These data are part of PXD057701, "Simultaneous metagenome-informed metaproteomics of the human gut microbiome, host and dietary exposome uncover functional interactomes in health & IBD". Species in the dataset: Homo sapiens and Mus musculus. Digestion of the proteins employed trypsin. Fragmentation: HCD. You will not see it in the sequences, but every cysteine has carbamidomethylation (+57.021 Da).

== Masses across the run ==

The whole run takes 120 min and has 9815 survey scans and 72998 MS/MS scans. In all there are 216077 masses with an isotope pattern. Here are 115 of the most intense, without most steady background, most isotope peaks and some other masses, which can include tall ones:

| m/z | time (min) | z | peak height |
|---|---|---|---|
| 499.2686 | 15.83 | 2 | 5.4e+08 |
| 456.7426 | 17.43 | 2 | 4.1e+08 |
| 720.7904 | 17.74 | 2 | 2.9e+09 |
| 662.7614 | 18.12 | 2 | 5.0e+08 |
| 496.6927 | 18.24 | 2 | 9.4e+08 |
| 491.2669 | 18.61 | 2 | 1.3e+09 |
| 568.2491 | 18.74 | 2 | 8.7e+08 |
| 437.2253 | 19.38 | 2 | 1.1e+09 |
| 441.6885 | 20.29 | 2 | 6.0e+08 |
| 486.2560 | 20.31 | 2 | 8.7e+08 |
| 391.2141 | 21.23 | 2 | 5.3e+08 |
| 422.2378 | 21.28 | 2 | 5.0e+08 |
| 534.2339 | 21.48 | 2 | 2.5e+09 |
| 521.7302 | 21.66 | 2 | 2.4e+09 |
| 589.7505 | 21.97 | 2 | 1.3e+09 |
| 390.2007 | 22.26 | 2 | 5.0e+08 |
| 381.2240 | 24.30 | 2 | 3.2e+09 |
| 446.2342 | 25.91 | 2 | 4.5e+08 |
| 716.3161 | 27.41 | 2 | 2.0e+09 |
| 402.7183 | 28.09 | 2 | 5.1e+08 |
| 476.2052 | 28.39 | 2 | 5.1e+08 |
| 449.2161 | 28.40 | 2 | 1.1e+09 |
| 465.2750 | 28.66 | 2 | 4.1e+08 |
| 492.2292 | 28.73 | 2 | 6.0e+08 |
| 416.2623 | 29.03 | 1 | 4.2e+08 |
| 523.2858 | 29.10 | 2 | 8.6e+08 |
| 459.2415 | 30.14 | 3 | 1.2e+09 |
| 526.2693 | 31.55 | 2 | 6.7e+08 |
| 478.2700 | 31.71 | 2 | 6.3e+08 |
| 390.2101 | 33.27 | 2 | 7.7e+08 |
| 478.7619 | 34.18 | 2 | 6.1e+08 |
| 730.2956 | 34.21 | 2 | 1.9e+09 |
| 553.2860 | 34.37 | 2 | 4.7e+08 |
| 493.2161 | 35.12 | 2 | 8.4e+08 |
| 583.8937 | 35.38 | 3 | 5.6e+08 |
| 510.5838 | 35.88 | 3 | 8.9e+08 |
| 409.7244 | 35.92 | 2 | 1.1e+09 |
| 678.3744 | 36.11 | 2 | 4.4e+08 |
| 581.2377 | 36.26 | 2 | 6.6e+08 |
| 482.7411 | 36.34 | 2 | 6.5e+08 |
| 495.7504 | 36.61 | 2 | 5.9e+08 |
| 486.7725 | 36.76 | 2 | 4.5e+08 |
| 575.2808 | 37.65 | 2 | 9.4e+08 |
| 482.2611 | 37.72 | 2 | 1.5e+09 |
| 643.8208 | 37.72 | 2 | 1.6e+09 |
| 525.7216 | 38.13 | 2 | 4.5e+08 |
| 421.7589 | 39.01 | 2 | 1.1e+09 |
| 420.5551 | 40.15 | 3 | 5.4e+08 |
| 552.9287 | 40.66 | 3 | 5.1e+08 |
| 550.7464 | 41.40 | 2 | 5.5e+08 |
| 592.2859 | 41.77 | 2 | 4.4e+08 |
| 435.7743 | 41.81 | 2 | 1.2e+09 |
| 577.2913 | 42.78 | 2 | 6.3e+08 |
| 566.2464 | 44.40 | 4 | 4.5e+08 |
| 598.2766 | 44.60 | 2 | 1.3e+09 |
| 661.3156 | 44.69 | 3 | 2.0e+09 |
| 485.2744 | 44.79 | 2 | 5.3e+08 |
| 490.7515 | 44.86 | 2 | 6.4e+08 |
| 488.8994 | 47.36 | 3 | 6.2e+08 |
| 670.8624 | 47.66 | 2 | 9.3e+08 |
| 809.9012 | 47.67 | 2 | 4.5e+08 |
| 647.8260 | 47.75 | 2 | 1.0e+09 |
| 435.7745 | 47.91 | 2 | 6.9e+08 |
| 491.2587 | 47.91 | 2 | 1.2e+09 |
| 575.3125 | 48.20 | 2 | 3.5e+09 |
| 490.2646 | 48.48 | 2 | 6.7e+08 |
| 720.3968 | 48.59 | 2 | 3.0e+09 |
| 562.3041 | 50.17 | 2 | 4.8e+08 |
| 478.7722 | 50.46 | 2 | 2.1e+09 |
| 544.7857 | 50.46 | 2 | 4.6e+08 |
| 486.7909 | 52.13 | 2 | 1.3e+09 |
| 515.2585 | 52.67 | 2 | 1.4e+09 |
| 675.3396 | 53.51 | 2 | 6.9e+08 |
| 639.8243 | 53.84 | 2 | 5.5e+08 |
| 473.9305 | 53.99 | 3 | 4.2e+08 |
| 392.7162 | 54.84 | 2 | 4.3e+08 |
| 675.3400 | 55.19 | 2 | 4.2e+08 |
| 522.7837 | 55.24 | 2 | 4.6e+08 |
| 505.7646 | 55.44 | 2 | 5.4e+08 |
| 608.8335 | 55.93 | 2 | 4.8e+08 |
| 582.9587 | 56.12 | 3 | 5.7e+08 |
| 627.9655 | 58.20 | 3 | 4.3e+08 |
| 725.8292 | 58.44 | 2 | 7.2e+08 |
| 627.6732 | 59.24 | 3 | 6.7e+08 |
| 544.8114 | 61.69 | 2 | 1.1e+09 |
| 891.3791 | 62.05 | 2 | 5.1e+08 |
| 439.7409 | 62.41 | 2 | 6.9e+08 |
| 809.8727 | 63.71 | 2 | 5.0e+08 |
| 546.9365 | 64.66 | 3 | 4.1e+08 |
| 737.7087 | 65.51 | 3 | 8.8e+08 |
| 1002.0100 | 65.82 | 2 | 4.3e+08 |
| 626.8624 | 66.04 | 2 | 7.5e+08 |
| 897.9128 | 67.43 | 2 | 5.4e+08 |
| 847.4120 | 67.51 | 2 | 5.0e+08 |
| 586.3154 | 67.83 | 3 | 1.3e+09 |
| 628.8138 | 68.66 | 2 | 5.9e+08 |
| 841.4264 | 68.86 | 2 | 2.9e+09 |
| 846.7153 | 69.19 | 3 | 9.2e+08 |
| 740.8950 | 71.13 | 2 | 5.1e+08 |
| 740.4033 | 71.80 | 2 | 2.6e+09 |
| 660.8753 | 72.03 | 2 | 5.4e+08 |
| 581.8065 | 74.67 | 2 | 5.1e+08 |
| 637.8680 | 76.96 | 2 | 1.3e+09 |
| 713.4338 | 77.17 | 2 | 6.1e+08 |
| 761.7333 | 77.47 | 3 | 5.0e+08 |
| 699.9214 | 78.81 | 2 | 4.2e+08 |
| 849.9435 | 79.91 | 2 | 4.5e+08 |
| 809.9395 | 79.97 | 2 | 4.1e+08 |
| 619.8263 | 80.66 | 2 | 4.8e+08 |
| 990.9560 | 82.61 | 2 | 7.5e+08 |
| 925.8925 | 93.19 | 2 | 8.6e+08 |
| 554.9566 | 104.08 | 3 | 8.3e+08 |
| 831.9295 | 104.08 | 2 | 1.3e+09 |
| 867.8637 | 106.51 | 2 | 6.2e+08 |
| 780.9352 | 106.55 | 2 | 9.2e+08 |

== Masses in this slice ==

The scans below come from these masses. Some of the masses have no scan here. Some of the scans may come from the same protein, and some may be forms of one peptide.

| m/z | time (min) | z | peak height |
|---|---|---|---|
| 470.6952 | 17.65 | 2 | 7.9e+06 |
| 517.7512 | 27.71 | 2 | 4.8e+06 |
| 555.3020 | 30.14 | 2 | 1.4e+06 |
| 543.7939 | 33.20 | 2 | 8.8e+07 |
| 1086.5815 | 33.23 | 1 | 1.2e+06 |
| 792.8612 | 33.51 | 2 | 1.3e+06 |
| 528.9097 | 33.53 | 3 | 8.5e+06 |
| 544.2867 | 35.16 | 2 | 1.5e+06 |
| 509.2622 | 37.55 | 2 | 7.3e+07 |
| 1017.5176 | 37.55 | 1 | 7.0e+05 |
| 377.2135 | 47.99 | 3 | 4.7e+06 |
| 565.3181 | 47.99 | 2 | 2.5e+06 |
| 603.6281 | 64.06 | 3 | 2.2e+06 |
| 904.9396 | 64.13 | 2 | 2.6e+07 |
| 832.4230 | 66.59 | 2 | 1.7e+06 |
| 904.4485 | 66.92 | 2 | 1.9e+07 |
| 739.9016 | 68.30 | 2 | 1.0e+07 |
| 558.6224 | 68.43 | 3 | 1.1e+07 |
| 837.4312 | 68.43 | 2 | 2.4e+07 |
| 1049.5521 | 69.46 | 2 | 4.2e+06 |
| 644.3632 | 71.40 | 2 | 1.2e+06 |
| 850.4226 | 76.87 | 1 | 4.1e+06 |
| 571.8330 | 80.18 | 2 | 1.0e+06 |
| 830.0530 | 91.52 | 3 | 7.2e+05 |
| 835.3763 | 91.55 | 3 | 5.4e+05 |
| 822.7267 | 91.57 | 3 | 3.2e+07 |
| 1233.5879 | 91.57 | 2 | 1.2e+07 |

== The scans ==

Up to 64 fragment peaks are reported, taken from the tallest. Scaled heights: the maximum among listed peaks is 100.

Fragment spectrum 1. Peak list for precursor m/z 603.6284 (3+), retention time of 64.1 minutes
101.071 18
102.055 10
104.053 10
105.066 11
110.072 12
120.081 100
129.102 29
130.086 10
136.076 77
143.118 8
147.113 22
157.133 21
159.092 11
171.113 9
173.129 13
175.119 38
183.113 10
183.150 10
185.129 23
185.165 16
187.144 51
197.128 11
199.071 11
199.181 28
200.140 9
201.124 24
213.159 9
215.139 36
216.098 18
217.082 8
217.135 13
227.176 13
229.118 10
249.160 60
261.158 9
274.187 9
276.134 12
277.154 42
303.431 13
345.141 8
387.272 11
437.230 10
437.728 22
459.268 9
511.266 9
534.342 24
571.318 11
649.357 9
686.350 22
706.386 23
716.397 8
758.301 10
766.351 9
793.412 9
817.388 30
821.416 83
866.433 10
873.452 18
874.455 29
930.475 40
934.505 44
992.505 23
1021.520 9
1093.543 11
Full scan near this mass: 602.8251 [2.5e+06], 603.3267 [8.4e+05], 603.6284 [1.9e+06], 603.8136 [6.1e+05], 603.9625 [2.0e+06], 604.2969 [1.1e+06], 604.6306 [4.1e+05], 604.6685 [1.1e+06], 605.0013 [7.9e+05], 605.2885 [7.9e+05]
Assigned peaks: {"101.07": "Q immonium", "102.06": "E immonium", "120.08": "F immonium", "175.12": "y1", "199.07": "b2-NH3", "216.10": "b2", "274.19": "y2", "345.14": "int. QSE", "387.27": "y3", "534.34": "y4", "706.39": "y6", "758.30": "b7-H2O", "821.42": "y7", "934.51": "y8"}
Potential peptides:
1. SQSEQDTVLN[Deamidated]GDFIVR (0.99)
Source protein: Inter alpha-trypsin inhibitor, heavy chain 4 (Itih4, A6X935, Mus musculus)

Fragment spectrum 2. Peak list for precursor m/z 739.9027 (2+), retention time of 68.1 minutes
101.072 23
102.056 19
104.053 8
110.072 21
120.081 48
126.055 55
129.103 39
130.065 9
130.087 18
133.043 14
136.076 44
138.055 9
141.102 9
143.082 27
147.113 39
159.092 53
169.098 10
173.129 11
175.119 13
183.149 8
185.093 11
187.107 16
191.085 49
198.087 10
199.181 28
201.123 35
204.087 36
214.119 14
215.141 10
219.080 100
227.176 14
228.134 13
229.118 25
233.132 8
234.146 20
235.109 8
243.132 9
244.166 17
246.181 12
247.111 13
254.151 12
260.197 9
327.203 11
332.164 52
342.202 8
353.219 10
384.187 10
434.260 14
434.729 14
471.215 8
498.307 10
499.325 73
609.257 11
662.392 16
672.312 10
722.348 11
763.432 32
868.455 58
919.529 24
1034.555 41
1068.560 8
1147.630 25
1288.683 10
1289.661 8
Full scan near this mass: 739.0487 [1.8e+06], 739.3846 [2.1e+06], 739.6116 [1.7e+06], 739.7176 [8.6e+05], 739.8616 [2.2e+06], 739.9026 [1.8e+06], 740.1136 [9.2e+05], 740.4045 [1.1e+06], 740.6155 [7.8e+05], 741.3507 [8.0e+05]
Assigned peaks: {"104.05": "M immonium", "129.10": "y1-H2O", "130.09": "y1-NH3", "136.08": "Y immonium", "147.11": "y1", "191.09": "a2", "219.08": "b2", "246.18": "y2", "254.15": "int. PGV", "332.16": "b3", "342.20": "int. IID", "353.22": "int. PGVV", "499.33": "y5", "662.39": "y6", "763.43": "y7", "919.53": "y9", "1034.56": "y10", "1147.63": "y11"}
Potential peptides:
1. SMIIDGVTYPGVVK (0.99)
Source protein: Inter alpha-trypsin inhibitor, heavy chain 4 (Itih4, A6X935, Mus musculus)

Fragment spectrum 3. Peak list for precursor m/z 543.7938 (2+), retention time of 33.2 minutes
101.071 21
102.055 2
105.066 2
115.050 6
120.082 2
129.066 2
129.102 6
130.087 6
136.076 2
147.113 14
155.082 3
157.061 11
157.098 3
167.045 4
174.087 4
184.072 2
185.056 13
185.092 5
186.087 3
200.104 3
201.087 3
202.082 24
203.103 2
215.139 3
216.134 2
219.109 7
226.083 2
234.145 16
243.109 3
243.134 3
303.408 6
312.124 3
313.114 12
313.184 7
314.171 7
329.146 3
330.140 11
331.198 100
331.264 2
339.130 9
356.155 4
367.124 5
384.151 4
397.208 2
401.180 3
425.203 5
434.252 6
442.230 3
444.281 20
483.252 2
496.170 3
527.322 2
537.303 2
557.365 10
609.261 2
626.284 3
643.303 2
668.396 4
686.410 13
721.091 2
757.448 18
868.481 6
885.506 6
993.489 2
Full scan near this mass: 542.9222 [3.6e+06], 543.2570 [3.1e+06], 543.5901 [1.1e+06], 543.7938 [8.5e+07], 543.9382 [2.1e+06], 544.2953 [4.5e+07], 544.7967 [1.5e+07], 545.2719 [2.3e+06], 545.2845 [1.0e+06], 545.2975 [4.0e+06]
Assigned peaks: {"101.07": "Q immonium", "102.06": "E immonium", "129.10": "y1-H2O", "130.09": "y1-NH3", "147.11": "y1", "157.10": "int. PS-CO", "174.09": "a2", "184.07": "b2-H2O", "185.06": "b2-NH3", "185.09": "int. PS", "200.10": "int. QA", "201.09": "int. AE", "202.08": "b2", "215.14": "int. EL-CO", "216.13": "y2-H2O", "234.15": "y2", "243.11": "int. NQ", "243.13": "int. EL", "313.11": "b3-NH3", "313.18": "y3-H2O", "314.17": "y3-NH3", "329.15": "int. QAE", "330.14": "b3", "331.20": "y3", "384.15": "b4-NH3", "401.18": "b4", "434.25": "y8-H2O++", "442.23": "int. QAEL", "444.28": "y4", "557.37": "y5", "626.28": "b6-NH3", "643.30": "b6", "668.40": "y6-H2O", "686.41": "y6", "757.45": "y7", "868.48": "y8-NH3", "885.51": "y8"}
Potential peptides:
1. SNQAELLPSK (0.99)
Source protein: Inter alpha-trypsin inhibitor, heavy chain 4 (Itih4, A6X935, Mus musculus)

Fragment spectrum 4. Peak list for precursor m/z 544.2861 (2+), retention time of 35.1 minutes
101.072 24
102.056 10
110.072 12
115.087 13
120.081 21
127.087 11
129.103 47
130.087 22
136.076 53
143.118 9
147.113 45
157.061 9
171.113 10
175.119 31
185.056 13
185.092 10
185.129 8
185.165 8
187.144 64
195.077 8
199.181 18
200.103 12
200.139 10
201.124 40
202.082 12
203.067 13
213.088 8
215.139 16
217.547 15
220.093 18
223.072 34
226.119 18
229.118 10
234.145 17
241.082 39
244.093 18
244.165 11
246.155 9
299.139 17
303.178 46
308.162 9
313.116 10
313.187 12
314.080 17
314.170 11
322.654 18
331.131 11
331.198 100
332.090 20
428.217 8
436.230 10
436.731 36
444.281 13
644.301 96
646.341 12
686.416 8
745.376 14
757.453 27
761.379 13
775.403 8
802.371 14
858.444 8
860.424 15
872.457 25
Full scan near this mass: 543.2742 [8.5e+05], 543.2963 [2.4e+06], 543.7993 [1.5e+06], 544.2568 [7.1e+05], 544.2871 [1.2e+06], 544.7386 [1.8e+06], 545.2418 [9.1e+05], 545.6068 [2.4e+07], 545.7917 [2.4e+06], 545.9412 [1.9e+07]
Against scan 3, the neutral mass is about 0.98 Da heavier. Recurring here: that scan's y1, y2, y3, y4, y6 and y7. Shifted by that mass: scan 3's b2 to 203.07, b3 to 331.13, b6 to 644.30.
Assigned peaks: {"101.07": "Q immonium", "102.06": "E immonium", "129.10": "y1-H2O", "130.09": "y1-NH3", "147.11": "y1", "185.06": "b2-H2O", "203.07": "b2", "234.15": "y2", "313.12": "b3-H2O", "313.19": "y3-H2O", "314.17": "y3-NH3", "331.13": "b3", "331.20": "y3", "444.28": "y4", "644.30": "b6", "686.42": "y6", "757.45": "y7"}
Potential peptides:
1. SN[Deamidated]QAELLPSK (0.95)
Source protein: Inter alpha-trypsin inhibitor, heavy chain 4 (Itih4, A6X935, Mus musculus)

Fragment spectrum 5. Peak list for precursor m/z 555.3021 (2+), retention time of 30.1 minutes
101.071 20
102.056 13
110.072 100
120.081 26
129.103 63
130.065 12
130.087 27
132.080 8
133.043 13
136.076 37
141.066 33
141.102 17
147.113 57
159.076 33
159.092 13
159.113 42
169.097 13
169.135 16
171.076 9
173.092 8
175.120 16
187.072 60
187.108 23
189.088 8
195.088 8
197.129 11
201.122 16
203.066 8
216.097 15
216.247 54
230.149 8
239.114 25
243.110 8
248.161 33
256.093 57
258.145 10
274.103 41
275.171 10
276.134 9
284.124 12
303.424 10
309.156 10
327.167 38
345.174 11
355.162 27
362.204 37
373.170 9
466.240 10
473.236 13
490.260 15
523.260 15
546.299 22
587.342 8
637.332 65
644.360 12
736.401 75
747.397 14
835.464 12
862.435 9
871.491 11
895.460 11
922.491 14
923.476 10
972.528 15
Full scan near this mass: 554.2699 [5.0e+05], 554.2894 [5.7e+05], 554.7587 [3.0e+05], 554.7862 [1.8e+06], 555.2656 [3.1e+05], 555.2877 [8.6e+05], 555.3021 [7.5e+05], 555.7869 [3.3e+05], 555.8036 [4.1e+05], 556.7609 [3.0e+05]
Assigned peaks: {"102.06": "E immonium", "110.07": "H immonium", "129.10": "y1-H2O", "130.09": "y1-NH3", "147.11": "y1", "230.15": "y2-H2O", "239.11": "b2", "248.16": "y2", "466.24": "b4", "473.24": "b9-H2O++", "523.26": "b5", "546.30": "p-H2O++", "587.34": "y5", "644.36": "y6", "862.44": "b8", "871.49": "y8", "972.53": "y9"}
Potential peptides:
1. HTNLGPLETK (0.99)
Source protein: Complement component C8 alpha chain (C8a, Q8K182, Mus musculus)

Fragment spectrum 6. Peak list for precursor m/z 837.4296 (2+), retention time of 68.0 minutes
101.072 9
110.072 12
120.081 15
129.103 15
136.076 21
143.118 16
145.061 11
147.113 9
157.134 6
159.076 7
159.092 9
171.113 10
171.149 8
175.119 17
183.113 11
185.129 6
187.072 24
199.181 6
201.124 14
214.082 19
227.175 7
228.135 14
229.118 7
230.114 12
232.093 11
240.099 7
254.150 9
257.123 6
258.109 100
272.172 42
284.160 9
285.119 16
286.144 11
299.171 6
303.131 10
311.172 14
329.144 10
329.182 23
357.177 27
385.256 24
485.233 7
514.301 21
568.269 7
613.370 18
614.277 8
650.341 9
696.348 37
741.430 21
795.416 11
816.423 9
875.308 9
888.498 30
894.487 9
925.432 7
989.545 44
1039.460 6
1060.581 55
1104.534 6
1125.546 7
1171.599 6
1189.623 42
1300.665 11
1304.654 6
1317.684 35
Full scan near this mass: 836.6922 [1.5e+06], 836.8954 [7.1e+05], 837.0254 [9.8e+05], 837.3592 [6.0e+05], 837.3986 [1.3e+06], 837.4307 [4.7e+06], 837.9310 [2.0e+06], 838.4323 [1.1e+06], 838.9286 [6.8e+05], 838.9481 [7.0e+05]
Assigned peaks: {"101.07": "Q immonium", "120.08": "F immonium", "143.12": "int. AV-CO", "159.08": "a2", "171.11": "int. AV", "175.12": "y1", "187.07": "b2", "201.12": "int. VE-CO", "228.14": "int. VQ", "229.12": "int. VE", "230.11": "a3", "240.10": "b3-H2O", "258.11": "b3", "272.17": "y2", "299.17": "int. AVQ", "329.14": "int. QEA", "329.18": "a4", "357.18": "b4", "385.26": "y3", "485.23": "b5", "514.30": "y4", "613.37": "y5", "614.28": "b6", "650.34": "y11-H2O++", "741.43": "y6", "888.50": "y7", "989.55": "y8", "1060.58": "y9", "1189.62": "y10", "1300.67": "y11-NH3", "1317.68": "y11"}
Potential peptides:
1. ADAVQEATFQVELPR (0.99)
Source protein: Inter alpha-trypsin inhibitor, heavy chain 4 (Itih4, A6X935, Mus musculus)

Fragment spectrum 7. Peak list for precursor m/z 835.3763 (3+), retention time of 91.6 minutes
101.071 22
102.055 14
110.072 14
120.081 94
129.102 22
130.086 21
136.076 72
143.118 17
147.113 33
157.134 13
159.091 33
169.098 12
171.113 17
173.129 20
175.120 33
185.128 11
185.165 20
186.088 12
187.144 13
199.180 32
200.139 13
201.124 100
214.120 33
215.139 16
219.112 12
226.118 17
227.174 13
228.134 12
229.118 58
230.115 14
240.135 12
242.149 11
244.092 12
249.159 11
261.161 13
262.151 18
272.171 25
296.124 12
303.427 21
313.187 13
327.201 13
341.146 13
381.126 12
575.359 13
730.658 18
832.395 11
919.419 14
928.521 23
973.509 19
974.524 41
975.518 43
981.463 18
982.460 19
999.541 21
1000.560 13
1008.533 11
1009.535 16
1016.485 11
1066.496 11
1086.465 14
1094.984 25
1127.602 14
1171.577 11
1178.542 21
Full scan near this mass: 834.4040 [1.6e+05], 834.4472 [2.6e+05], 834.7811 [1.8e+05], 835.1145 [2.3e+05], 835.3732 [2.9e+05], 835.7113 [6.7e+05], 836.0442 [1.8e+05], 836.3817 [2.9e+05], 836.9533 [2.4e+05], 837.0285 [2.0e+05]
Assigned peaks: {"101.07": "Q immonium", "102.06": "E immonium", "120.08": "F immonium", "129.10": "y1-H2O", "130.09": "y1-NH3", "147.11": "y1", "159.09": "W immonium", "201.12": "a2", "229.12": "b2", "341.15": "int. PQD", "832.40": "y7", "919.42": "y8", "1066.50": "y9", "1086.47": "y18-NH3++", "1094.98": "y18++"}
Potential peptides:
1. DLSPQDQFNLIEFSGEANQWK with a calcium ion in place of two protons (+37.947 Da) (unlocalised) (0.40)
2. anything else (0.60)
Source protein: Inter alpha-trypsin inhibitor, heavy chain 4 (Itih4, A6X935, Mus musculus), if the peptide is right

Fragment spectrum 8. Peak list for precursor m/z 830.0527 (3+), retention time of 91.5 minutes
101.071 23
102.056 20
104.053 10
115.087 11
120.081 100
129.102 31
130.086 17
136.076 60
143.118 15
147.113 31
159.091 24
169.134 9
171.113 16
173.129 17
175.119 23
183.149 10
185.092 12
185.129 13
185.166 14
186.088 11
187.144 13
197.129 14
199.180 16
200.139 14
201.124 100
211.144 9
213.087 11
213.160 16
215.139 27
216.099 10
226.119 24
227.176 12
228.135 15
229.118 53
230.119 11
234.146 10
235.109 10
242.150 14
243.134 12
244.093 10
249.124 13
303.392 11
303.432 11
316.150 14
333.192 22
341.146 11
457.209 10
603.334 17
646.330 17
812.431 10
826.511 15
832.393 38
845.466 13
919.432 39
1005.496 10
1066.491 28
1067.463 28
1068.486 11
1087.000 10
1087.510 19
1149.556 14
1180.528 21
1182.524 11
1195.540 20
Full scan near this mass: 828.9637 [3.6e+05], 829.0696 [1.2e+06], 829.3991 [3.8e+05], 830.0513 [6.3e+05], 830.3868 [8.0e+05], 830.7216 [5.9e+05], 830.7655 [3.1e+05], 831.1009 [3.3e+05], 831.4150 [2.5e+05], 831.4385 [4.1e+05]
Assigned peaks: {"101.07": "Q immonium", "102.06": "E immonium", "120.08": "F immonium", "129.10": "y1-H2O", "130.09": "y1-NH3", "147.11": "y1", "159.09": "W immonium", "185.09": "int. SP", "186.09": "int. AN", "199.18": "int. LI-CO", "200.14": "int. NL-CO", "201.12": "a2", "215.14": "int. IE-CO", "226.12": "int. PQ", "227.18": "int. LI", "228.14": "int. NL", "229.12": "b2", "235.11": "int. FS", "243.13": "int. IE", "316.15": "b3", "333.19": "y2", "646.33": "y5", "832.39": "y7", "919.43": "y8", "1066.49": "y9", "1087.00": "y18++", "1087.51": "y18++ 13C", "1180.53": "b10", "1195.54": "y10"}
Potential peptides:
1. DLSPQDQFNLIEFSGEANQWK, carrying a sodium ion in place of a proton (+21.982 Da) at an undetermined site (0.90)
Source protein: Inter alpha-trypsin inhibitor, heavy chain 4 (Itih4, A6X935, Mus musculus)

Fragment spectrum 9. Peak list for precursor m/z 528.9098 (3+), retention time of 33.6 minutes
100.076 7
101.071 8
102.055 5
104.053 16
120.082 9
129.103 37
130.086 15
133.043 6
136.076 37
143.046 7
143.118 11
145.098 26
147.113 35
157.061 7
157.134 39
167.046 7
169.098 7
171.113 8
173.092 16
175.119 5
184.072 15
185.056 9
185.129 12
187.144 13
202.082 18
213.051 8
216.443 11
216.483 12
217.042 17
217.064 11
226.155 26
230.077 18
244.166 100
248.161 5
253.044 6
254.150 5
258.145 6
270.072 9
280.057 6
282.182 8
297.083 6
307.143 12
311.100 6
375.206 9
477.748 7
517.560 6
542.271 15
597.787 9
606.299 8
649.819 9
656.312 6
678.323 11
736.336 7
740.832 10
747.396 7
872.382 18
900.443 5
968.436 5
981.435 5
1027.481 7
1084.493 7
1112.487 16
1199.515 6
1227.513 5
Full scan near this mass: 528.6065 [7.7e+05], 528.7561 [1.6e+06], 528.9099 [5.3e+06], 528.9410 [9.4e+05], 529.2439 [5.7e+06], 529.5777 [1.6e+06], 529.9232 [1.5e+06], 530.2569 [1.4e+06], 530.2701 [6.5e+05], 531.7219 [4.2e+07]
Assigned peaks: {"101.07": "Q immonium", "102.06": "E immonium", "104.05": "M immonium", "129.10": "y1-H2O", "130.09": "y1-NH3", "136.08": "Y immonium", "147.11": "y1", "202.08": "a2", "213.05": "b2-NH3", "226.16": "y2-H2O", "230.08": "b2", "244.17": "y2", "270.07": "b3-NH3", "375.21": "y3", "477.75": "y7++", "542.27": "y8++", "597.79": "y9-NH3++", "606.30": "y9++", "649.82": "y10++", "678.32": "y11++"}
Potential peptides:
1. NDGSQERPYYMPK (0.99)
Source protein: Choline transporter-like protein 4 (Slc44a4, Q91VA1, Mus musculus)

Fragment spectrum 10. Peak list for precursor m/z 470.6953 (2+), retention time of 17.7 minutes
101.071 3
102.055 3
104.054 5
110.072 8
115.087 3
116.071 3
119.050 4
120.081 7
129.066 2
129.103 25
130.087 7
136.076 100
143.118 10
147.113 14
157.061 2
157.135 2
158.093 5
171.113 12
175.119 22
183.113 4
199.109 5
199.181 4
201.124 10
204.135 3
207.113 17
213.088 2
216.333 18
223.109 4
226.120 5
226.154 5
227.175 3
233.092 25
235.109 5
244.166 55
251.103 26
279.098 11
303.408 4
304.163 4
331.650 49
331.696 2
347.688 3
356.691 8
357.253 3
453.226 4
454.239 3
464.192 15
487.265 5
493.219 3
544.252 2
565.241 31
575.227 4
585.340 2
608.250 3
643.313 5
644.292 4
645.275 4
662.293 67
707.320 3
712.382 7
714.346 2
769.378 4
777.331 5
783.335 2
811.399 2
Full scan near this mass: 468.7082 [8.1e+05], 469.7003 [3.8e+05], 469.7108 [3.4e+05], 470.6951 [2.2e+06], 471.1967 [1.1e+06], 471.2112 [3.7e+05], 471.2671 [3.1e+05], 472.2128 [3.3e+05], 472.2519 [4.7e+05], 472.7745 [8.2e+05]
Assigned peaks: {"102.06": "E immonium", "136.08": "Y immonium", "158.09": "y1-NH3", "171.11": "int. PT-CO", "175.12": "y1", "199.11": "int. PT", "213.09": "int. DP", "251.10": "a2", "279.10": "b2", "304.16": "y2", "331.65": "y5++", "464.19": "y3", "565.24": "y4", "662.29": "y5"}
Potential peptides:
1. YDPTCER (0.99)
Source protein: Complement component C8 alpha chain (C8a, Q8K182, Mus musculus)

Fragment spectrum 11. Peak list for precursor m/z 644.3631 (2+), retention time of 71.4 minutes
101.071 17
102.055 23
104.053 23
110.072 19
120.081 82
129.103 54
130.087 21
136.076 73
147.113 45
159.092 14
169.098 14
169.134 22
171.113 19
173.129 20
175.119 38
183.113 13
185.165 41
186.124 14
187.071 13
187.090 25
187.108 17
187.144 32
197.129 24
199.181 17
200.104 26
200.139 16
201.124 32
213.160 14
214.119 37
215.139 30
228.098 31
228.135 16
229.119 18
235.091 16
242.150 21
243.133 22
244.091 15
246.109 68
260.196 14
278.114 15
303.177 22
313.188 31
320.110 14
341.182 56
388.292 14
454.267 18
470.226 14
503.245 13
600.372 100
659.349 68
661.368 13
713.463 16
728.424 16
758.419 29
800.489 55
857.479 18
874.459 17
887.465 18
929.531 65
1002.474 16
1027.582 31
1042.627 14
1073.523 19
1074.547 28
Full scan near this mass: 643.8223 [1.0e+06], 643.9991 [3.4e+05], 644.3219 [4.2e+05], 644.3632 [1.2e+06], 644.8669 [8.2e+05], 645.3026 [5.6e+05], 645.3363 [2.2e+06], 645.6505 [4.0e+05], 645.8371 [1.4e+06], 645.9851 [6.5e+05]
Assigned peaks: {"102.06": "E immonium", "129.10": "y1-H2O", "130.09": "y1-NH3", "147.11": "y1", "228.10": "b3-H2O", "246.11": "b3", "260.20": "y2", "341.18": "b4-H2O", "388.29": "y3", "454.27": "int. IPDK", "470.23": "b5-H2O", "600.37": "y5", "713.46": "y6", "800.49": "y7", "929.53": "y8"}
Potential peptides:
1. SGTLESIPDKLK (0.99)
Source protein: Apolipoprotein C-I (Apoc1, P34928, Mus musculus)

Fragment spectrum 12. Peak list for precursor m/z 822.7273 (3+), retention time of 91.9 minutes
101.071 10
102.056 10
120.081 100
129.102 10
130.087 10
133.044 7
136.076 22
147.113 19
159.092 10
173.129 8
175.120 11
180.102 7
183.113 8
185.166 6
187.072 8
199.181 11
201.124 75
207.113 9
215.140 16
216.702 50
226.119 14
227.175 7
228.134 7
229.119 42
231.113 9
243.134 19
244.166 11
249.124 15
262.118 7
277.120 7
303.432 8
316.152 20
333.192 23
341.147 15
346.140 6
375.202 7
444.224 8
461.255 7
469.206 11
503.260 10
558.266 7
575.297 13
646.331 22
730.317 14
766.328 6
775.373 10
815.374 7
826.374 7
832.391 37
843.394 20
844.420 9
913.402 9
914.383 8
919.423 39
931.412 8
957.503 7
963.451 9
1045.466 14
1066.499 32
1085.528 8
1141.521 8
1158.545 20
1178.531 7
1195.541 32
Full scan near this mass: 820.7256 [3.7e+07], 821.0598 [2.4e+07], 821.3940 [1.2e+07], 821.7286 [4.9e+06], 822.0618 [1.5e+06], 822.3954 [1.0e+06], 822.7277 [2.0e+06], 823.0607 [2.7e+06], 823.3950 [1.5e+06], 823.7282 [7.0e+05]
Relative to scan 8, this peptide measures about 21.98 Da lighter. Recurring here: that scan's b3, y1, y2, y5, y7, y8, y9 and y10. Shifted by that mass: that scan's b10 to 1158.55.
Assigned peaks: {"101.07": "Q immonium", "102.06": "E immonium", "120.08": "F immonium", "129.10": "y1-H2O", "130.09": "y1-NH3", "147.11": "y1", "159.09": "W immonium", "187.07": "int. GE", "199.18": "int. LI-CO", "201.12": "a2", "215.14": "int. IE-CO", "226.12": "int. PQ", "227.18": "int. LI", "228.13": "int. NL", "229.12": "b2", "243.13": "int. IE", "249.12": "int. EF-CO", "262.12": "int. FN", "277.12": "int. EF", "316.15": "b3", "333.19": "y2", "341.15": "int. PQD", "375.20": "int. FNL", "444.22": "y3-NH3", "461.26": "y3", "469.21": "int. PQDQ", "503.26": "int. QFNL", "558.27": "y4-NH3", "575.30": "y4", "646.33": "y5", "730.32": "int. PQDQFN", "766.33": "b7-H2O", "775.37": "y6", "815.37": "y7-NH3", "832.39": "y7", "913.40": "b8-H2O", "914.38": "b8-NH3", "919.42": "y8", "931.41": "b8", "963.45": "y16++", "1045.47": "b9", "1066.50": "y9", "1141.52": "b10-NH3", "1158.55": "b10", "1178.53": "y10-NH3", "1195.54": "y10"}
Potential peptides:
1. DLSPQDQFNLIEFSGEANQWK (0.99)
Source protein: Inter alpha-trypsin inhibitor, heavy chain 4 (Itih4, A6X935, Mus musculus)

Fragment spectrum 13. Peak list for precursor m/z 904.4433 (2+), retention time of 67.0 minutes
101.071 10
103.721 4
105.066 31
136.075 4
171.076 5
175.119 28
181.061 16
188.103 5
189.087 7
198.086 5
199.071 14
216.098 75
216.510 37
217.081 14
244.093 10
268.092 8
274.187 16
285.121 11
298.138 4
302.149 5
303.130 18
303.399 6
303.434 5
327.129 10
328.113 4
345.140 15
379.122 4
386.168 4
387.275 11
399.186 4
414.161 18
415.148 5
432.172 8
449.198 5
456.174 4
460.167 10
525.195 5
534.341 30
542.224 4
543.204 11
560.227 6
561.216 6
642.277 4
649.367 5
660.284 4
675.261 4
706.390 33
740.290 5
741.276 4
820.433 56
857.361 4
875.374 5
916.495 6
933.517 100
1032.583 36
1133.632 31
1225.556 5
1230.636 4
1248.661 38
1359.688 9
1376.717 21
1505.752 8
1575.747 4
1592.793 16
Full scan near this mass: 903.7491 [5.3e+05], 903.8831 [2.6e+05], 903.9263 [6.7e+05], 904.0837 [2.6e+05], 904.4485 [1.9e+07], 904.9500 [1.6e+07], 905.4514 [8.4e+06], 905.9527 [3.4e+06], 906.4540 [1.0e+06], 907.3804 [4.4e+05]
Against scan 1, the neutral mass is about 0.99 Da lighter. Recurring here: that scan's b2, y1, y2, y3, y4 and y6. Moved by the same mass: scan 1's y7 to 820.43, y8 to 933.52.
Assigned peaks: {"101.07": "Q immonium", "175.12": "y1", "188.10": "a2", "189.09": "int. SE-CO", "198.09": "b2-H2O", "199.07": "b2-NH3", "216.10": "b2", "217.08": "int. SE", "244.09": "int. QD", "274.19": "y2", "285.12": "b3-H2O", "303.13": "b3", "327.13": "int. QSE-H2O", "345.14": "int. QSE", "387.28": "y3", "414.16": "b4-H2O", "415.15": "b4-NH3", "432.17": "b4", "460.17": "int. SEQD", "534.34": "y4", "542.22": "b5-H2O", "543.20": "b5-NH3", "560.23": "b5", "649.37": "y5", "675.26": "b6", "706.39": "y6", "820.43": "y7", "857.36": "b8-H2O", "875.37": "b8", "916.50": "y8-NH3", "933.52": "y8", "1032.58": "y9", "1133.63": "y10", "1248.66": "y11", "1359.69": "y12-NH3", "1376.72": "y12", "1505.75": "y13", "1592.79": "y14"}
Potential peptides:
1. SQSEQDTVLNGDFIVR (0.99)
Source protein: Inter alpha-trypsin inhibitor, heavy chain 4 (Itih4, A6X935, Mus musculus)

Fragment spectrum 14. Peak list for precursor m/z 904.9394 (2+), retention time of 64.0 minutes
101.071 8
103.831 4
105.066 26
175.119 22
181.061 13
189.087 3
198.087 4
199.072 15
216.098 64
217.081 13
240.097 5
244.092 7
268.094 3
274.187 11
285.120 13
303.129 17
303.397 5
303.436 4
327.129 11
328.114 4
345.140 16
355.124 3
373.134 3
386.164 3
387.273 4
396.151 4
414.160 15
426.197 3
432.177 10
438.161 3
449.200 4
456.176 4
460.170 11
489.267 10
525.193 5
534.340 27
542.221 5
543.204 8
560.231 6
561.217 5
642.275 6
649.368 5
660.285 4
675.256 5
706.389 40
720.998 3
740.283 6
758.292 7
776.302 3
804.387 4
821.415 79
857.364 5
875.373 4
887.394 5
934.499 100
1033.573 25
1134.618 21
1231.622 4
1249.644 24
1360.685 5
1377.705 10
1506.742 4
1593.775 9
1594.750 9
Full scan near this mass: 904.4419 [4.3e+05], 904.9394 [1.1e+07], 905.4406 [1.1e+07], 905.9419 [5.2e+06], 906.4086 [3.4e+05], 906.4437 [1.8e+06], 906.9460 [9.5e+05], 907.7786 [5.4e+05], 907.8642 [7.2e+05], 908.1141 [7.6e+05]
The same neutral mass as scan 1, at another charge and at about the same time. The peaks in common include scan 1's b2, y1, y2, y3, y4, y6, y7 and y8.
Assigned peaks: {"101.07": "Q immonium", "175.12": "y1", "189.09": "int. SE-CO", "198.09": "b2-H2O", "199.07": "b2-NH3", "216.10": "b2", "217.08": "int. SE", "244.09": "int. QD", "274.19": "y2", "285.12": "b3-H2O", "303.13": "b3", "327.13": "int. QSE-H2O", "345.14": "int. QSE", "355.12": "int. EQD-H2O", "373.13": "int. EQD", "387.27": "y3", "414.16": "b4-H2O", "432.18": "b4", "460.17": "int. SEQD", "534.34": "y4", "542.22": "b5-H2O", "543.20": "b5-NH3", "560.23": "b5", "649.37": "y5", "675.26": "b6", "706.39": "y6", "758.29": "b7-H2O", "776.30": "b7", "804.39": "y7-NH3", "821.42": "y7", "857.36": "b8-H2O", "875.37": "b8", "934.50": "y8", "1033.57": "y9", "1134.62": "y10", "1231.62": "y11-H2O", "1249.64": "y11", "1360.69": "y12-NH3", "1377.71": "y12", "1506.74": "y13", "1593.78": "y14"}
Potential peptides:
1. SQSEQDTVLN[Deamidated]GDFIVR (0.99)
Source protein: Inter alpha-trypsin inhibitor, heavy chain 4 (Itih4, A6X935, Mus musculus)

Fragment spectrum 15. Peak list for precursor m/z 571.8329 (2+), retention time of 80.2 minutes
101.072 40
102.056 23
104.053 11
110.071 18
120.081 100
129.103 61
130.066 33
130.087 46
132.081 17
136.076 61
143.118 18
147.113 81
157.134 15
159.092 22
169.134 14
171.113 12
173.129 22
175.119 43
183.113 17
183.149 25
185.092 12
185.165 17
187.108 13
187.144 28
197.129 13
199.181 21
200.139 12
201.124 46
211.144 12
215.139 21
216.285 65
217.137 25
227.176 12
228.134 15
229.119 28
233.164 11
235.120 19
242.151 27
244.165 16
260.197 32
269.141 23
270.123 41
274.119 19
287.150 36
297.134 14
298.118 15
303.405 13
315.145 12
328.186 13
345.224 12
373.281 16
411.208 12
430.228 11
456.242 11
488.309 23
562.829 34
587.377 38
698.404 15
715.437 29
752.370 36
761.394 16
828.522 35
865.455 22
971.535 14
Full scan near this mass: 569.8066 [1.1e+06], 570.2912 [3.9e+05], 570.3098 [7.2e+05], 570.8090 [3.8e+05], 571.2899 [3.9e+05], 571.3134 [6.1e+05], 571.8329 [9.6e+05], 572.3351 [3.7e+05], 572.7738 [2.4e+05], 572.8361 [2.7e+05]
Assigned peaks: {"101.07": "a1", "129.10": "y1-H2O", "130.09": "y1-NH3", "147.11": "y1", "159.09": "W immonium", "260.20": "y2", "287.15": "a2", "297.13": "b2-H2O", "298.12": "b2-NH3", "315.15": "b2", "328.19": "int. VDL", "373.28": "y3", "456.24": "int. LQVD", "488.31": "y4", "562.83": "p-H2O++", "587.38": "y5", "698.40": "y6-NH3", "715.44": "y6", "752.37": "b6-H2O", "828.52": "y7", "865.46": "b7-H2O"}
Potential peptides:
1. QWLQVDLLK (0.99)
Source protein: Coagulation factor V (F5, O88783, Mus musculus)

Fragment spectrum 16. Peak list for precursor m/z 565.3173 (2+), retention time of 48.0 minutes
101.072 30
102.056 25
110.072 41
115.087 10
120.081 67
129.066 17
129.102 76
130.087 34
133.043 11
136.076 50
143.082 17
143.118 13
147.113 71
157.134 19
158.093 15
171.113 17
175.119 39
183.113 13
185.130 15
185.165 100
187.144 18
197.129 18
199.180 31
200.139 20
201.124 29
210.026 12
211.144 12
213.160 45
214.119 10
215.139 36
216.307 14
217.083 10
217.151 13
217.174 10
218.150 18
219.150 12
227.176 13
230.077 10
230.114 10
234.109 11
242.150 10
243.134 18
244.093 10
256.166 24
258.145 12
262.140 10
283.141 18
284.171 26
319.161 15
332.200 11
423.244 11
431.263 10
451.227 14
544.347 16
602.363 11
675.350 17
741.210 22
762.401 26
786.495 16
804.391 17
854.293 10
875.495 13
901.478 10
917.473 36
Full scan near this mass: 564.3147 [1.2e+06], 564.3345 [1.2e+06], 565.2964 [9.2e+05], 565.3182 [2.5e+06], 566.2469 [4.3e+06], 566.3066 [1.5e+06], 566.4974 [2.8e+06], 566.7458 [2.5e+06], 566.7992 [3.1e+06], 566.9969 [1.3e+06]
Assigned peaks: {"102.06": "E immonium", "110.07": "H immonium", "129.10": "y1-H2O", "130.09": "y1-NH3", "136.08": "Y immonium", "147.11": "y1", "185.17": "a2", "213.16": "b2", "284.17": "y2", "675.35": "y5", "804.39": "y6", "917.47": "y7"}
Potential peptides:
1. VILEYIDHK (0.99)
Source protein: Choline transporter-like protein 4 (Slc44a4, Q91VA1, Mus musculus)

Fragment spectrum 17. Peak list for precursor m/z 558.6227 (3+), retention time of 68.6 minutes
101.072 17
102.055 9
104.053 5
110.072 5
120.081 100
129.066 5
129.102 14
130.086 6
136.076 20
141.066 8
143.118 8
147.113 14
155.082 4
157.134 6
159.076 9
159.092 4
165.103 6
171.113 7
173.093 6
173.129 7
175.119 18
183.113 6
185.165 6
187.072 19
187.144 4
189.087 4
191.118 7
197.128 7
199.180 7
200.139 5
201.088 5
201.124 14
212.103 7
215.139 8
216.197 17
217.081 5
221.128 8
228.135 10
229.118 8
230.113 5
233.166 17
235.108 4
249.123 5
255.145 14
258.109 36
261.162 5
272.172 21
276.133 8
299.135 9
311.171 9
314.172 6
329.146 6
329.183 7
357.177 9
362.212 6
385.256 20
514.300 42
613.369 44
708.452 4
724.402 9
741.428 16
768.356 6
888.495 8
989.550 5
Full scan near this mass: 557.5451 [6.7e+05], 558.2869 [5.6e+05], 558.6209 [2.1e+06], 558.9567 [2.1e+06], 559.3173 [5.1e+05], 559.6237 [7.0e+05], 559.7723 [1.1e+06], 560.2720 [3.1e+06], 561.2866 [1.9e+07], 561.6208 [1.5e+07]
Same neutral mass as scan 6, in a different charge state. Shared peaks include scan 6's y1, y2, y3, y4, y5, y6, y7 and y8.
Assigned peaks: {"101.07": "Q immonium", "102.06": "E immonium", "120.08": "F immonium", "143.12": "int. AV-CO", "155.08": "int. AT-H2O", "159.08": "a2", "171.11": "int. AV", "173.09": "int. AT", "175.12": "y1", "187.07": "b2", "200.14": "int. VQ-CO", "201.09": "int. EA", "201.12": "int. VE-CO", "221.13": "int. TF-CO", "228.14": "int. VQ", "229.12": "int. VE", "230.11": "a3", "249.12": "int. TF", "255.15": "y2-NH3", "258.11": "b3", "272.17": "y2", "276.13": "int. FQ", "329.15": "int. QEA", "329.18": "a4", "357.18": "b4", "362.21": "y6-H2O++", "385.26": "y3", "514.30": "y4", "613.37": "y5", "724.40": "y6-NH3", "741.43": "y6", "768.36": "b8-H2O", "888.50": "y7", "989.55": "y8"}
Potential peptides:
1. ADAVQEATFQVELPR (0.99)
Source protein: Inter alpha-trypsin inhibitor, heavy chain 4 (Itih4, A6X935, Mus musculus)

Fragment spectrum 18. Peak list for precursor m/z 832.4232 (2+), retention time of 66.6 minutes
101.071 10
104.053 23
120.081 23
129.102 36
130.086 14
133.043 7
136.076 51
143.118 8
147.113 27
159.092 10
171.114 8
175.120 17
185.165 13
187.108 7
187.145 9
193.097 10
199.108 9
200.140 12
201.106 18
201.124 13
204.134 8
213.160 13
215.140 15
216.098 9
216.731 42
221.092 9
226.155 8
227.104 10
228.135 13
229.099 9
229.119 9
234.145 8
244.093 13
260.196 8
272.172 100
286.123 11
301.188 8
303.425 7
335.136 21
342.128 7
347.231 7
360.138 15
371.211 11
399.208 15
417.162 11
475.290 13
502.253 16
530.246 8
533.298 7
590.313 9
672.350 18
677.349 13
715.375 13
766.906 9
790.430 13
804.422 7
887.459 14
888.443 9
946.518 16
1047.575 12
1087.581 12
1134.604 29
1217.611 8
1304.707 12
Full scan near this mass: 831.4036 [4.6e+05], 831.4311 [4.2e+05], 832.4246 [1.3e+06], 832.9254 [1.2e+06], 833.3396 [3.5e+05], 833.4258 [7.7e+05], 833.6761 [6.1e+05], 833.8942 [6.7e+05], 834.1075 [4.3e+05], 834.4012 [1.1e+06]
Assigned peaks: {"101.07": "Q immonium", "104.05": "M immonium", "129.10": "y1-H2O", "130.09": "y1-NH3", "147.11": "y1", "201.11": "a2", "229.10": "b2", "260.20": "y2", "286.12": "int. PMG", "342.13": "b3-H2O", "360.14": "b3", "399.21": "int. PMGL", "417.16": "b4", "475.29": "y4", "502.25": "a5", "530.25": "b5", "590.31": "y5", "677.35": "y6", "766.91": "y15++", "790.43": "y7", "946.52": "y9", "1047.58": "y10", "1134.60": "y11", "1304.71": "y13"}
Potential peptides:
1. MPMGLSTGVISDSQIK (0.99)
Source protein: Coagulation factor V (F5, O88783, Mus musculus)

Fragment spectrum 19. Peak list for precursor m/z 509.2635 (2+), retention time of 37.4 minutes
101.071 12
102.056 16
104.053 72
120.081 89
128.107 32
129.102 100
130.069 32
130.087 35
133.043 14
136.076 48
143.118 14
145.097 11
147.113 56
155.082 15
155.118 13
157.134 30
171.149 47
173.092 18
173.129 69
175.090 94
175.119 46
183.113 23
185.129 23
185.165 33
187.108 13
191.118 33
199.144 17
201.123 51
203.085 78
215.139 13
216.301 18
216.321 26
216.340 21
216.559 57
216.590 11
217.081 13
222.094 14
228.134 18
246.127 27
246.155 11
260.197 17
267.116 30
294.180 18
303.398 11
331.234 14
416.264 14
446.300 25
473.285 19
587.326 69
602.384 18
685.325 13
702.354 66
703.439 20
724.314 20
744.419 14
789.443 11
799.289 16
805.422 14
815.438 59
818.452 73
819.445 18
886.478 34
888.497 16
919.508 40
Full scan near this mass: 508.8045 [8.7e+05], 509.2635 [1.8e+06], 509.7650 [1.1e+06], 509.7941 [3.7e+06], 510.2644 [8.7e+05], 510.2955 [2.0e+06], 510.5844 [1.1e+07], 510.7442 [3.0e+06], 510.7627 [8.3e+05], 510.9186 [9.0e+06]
Assigned peaks: {"104.05": "M immonium", "175.09": "a2", "175.12": "y1", "203.09": "b2", "228.13": "int. GGL", "246.16": "y2", "416.26": "y4", "473.29": "y5", "587.33": "y6", "685.33": "y7-NH3", "702.35": "y7", "815.44": "y8", "886.48": "y9"}
Potential peptides:
1. MALDNGGLAR (0.99)
Source protein: Inter alpha-trypsin inhibitor, heavy chain 4 (Itih4, A6X935, Mus musculus)

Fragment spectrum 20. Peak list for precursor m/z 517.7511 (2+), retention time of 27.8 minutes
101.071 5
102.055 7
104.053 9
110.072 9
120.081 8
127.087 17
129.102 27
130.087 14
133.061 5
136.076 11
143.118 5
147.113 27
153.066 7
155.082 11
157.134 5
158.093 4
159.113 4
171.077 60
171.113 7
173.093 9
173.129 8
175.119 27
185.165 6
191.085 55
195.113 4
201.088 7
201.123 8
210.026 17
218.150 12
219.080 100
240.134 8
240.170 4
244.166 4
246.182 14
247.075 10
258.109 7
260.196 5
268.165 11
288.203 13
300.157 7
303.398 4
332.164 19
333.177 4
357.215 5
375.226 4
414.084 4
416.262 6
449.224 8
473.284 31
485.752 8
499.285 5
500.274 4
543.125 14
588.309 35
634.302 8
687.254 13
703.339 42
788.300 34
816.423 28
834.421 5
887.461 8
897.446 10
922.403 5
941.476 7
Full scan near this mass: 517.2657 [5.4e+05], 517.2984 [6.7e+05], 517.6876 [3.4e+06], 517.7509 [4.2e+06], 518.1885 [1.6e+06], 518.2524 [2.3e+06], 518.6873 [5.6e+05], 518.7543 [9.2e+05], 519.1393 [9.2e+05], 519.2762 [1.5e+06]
Relative to scan 19, the neutral mass is about 16.98 Da heavier. Recurring here: scan 19's y1, y4 and y5.
Assigned peaks: {"104.05": "M immonium", "143.12": "int. GL-CO", "155.08": "b2-CH4SO", "158.09": "y1-NH3", "171.11": "int. GL", "175.12": "y1", "191.09": "a2", "219.08": "b2", "268.17": "b3-CH4SO", "300.16": "int. ALD", "332.16": "b3", "416.26": "y4", "473.28": "y5", "485.75": "p-CH4SO++", "588.31": "y6", "703.34": "y7", "816.42": "y8", "887.46": "y9"}
Potential peptides:
1. M[Oxidation]ALDN[Deamidated]GGLAR (0.99)
Source protein: Inter alpha-trypsin inhibitor, heavy chain 4 (Itih4, A6X935, Mus musculus)

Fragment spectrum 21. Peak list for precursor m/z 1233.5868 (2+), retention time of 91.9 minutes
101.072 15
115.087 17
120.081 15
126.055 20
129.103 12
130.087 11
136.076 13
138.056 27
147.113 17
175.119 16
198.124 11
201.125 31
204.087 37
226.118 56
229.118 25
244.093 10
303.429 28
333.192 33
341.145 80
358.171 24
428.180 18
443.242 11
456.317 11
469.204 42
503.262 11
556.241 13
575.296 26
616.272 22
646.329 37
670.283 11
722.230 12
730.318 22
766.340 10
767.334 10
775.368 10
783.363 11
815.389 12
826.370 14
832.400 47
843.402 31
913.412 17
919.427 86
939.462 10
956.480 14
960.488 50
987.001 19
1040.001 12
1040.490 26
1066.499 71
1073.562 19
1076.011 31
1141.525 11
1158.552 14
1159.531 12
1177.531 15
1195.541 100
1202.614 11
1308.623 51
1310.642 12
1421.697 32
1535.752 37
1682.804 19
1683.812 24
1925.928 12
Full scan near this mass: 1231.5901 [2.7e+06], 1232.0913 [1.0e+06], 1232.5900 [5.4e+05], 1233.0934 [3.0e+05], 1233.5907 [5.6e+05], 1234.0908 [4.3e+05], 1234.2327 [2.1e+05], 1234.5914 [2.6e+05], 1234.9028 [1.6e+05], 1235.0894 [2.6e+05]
Same neutral mass as scan 12, at another charge and at about the same time. Recurring here: that scan's y2, y4, y5, y6, y7, y8, y9 and y10.
Assigned peaks: {"101.07": "Q immonium", "120.08": "F immonium", "129.10": "y1-H2O", "130.09": "y1-NH3", "147.11": "y1", "198.12": "int. PQ-CO", "201.13": "a2", "226.12": "int. PQ", "229.12": "b2", "244.09": "int. QD", "333.19": "y2", "341.15": "int. PQD", "428.18": "int. SPQD", "443.24": "y3-H2O", "469.20": "int. PQDQ", "503.26": "int. QFNL", "575.30": "y4", "616.27": "int. PQDQF", "646.33": "y5", "730.32": "int. PQDQFN", "766.34": "b7-H2O", "767.33": "b7-NH3", "775.37": "y6", "832.40": "y7", "913.41": "b8-H2O", "919.43": "y8", "1066.50": "y9", "1076.01": "y18++", "1141.53": "b10-NH3", "1158.55": "b10", "1177.53": "y10-H2O", "1195.54": "y10", "1308.62": "y11", "1421.70": "y12", "1535.75": "y13", "1682.80": "y14", "1683.81": "y14 13C", "1925.93": "y16"}
Potential peptides:
1. DLSPQDQFNLIEFSGEANQWK (0.99)
Source protein: Inter alpha-trypsin inhibitor, heavy chain 4 (Itih4, A6X935, Mus musculus)

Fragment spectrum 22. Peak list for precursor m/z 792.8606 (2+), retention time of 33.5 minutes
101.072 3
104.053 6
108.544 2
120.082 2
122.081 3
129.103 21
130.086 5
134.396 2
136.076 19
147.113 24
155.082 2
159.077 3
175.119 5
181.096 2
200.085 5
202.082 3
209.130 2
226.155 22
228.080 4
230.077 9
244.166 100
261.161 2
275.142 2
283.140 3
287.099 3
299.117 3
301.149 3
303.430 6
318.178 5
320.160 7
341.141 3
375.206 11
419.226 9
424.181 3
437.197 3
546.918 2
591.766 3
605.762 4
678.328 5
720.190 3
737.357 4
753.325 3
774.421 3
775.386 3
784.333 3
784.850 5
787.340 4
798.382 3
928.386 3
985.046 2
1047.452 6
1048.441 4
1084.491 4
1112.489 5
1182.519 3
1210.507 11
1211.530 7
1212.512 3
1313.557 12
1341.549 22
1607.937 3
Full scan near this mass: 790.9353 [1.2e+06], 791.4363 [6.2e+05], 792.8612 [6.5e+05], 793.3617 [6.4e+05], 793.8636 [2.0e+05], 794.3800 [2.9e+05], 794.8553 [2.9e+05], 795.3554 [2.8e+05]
The same neutral mass as scan 9, in a different charge state and at about the same time. Recurring here: that scan's b2, y1, y2, y3 and y11++.
Assigned peaks: {"101.07": "Q immonium", "104.05": "M immonium", "129.10": "y1-H2O", "130.09": "y1-NH3", "136.08": "Y immonium", "147.11": "y1", "202.08": "a2", "226.16": "y2-H2O", "230.08": "b2", "244.17": "y2", "287.10": "b3", "375.21": "y3", "605.76": "b10++", "678.33": "y11++", "784.33": "p-NH3++", "787.34": "b7", "798.38": "y6", "1047.45": "b9", "1182.52": "a10", "1210.51": "b10", "1313.56": "a11", "1341.55": "b11"}
Potential peptides:
1. NDGSQERPYYMPK (0.99)
Source protein: Choline transporter-like protein 4 (Slc44a4, Q91VA1, Mus musculus)

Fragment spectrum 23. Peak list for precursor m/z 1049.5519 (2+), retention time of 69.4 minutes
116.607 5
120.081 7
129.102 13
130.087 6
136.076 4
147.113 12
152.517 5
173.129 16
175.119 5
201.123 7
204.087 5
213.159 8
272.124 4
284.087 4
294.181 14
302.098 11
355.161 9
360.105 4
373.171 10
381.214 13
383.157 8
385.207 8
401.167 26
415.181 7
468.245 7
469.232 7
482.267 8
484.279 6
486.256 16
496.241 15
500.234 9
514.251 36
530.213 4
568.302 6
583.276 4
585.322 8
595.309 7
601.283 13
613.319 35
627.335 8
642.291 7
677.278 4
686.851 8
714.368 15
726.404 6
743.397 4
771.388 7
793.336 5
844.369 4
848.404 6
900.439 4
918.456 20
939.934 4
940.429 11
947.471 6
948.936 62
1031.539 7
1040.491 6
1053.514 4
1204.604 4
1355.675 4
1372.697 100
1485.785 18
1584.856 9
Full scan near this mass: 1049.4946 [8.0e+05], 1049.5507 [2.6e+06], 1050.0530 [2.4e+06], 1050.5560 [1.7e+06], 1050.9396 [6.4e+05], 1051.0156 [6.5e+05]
Assigned peaks: none
Potential peptides: unknown

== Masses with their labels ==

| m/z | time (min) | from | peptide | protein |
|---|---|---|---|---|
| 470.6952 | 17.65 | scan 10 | YDPTCER | C8a |
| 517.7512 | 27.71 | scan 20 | M[Oxidation]ALDN[Deamidated]GGLAR | Itih4 |
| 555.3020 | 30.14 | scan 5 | HTNLGPLETK | C8a |
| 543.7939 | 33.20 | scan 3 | SNQAELLPSK | Itih4 |
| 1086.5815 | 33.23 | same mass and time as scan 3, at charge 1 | SNQAELLPSK | Itih4 |
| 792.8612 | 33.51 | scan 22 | NDGSQERPYYMPK | Slc44a4 |
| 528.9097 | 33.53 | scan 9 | NDGSQERPYYMPK | Slc44a4 |
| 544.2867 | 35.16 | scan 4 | SN[Deamidated]QAELLPSK | Itih4 |
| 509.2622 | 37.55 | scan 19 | MALDNGGLAR | Itih4 |
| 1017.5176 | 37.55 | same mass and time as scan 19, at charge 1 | MALDNGGLAR | Itih4 |
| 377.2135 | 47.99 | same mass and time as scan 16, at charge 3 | VILEYIDHK | Slc44a4 |
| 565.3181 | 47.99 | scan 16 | VILEYIDHK | Slc44a4 |
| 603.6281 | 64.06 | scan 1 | SQSEQDTVLN[Deamidated]GDFIVR | Itih4 |
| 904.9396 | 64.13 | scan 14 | SQSEQDTVLN[Deamidated]GDFIVR | Itih4 |
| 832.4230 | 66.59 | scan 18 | MPMGLSTGVISDSQIK | F5 |
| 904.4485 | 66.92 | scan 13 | SQSEQDTVLNGDFIVR | Itih4 |
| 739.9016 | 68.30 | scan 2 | SMIIDGVTYPGVVK | Itih4 |
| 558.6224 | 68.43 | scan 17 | ADAVQEATFQVELPR | Itih4 |
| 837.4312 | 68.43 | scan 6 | ADAVQEATFQVELPR | Itih4 |
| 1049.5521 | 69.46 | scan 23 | unknown | - |
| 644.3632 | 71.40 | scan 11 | SGTLESIPDKLK | Apoc1 |
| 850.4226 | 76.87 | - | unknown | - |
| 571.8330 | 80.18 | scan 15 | QWLQVDLLK | F5 |
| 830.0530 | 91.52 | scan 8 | DLSPQDQFNLIEFSGEANQWK with a sodium ion in place of a proton (+21.982 Da) (unlocalised) | Itih4 |
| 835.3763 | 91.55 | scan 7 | DLSPQDQFNLIEFSGEANQWK with a calcium ion in place of two protons (+37.947 Da) (unlocalised) (only a guess) | Itih4, if the peptide is right |
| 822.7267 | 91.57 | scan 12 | DLSPQDQFNLIEFSGEANQWK | Itih4 |
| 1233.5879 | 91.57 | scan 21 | DLSPQDQFNLIEFSGEANQWK | Itih4 |

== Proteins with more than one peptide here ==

- Scans 1, 2, 3, 4, 6, 8, 12, 13, 14, 17, 19, 20 and 21: 6 peptides of Inter alpha-trypsin inhibitor, heavy chain 4 (Itih4, A6X935, Mus musculus). These scans cover residues 61-75, 83-96, 225-240, 303-323, 366-375 and 429-438 of its 942 residues. Scan 7 may belong here too.
- Scans 5 and 10: 2 peptides of Complement component C8 alpha chain (C8a, Q8K182, Mus musculus). These scans cover residues 190-196 and 470-479 of its 587 residues.
- Scans 9, 16 and 22: 2 peptides of Choline transporter-like protein 4 (Slc44a4, Q91VA1, Mus musculus). These scans cover residues 514-522 and 674-686 of its 707 residues.
- Scans 15 and 18: 2 peptides of Coagulation factor V (F5, O88783, Mus musculus). These scans cover residues 1868-1883 and 2080-2088 of its 2183 residues.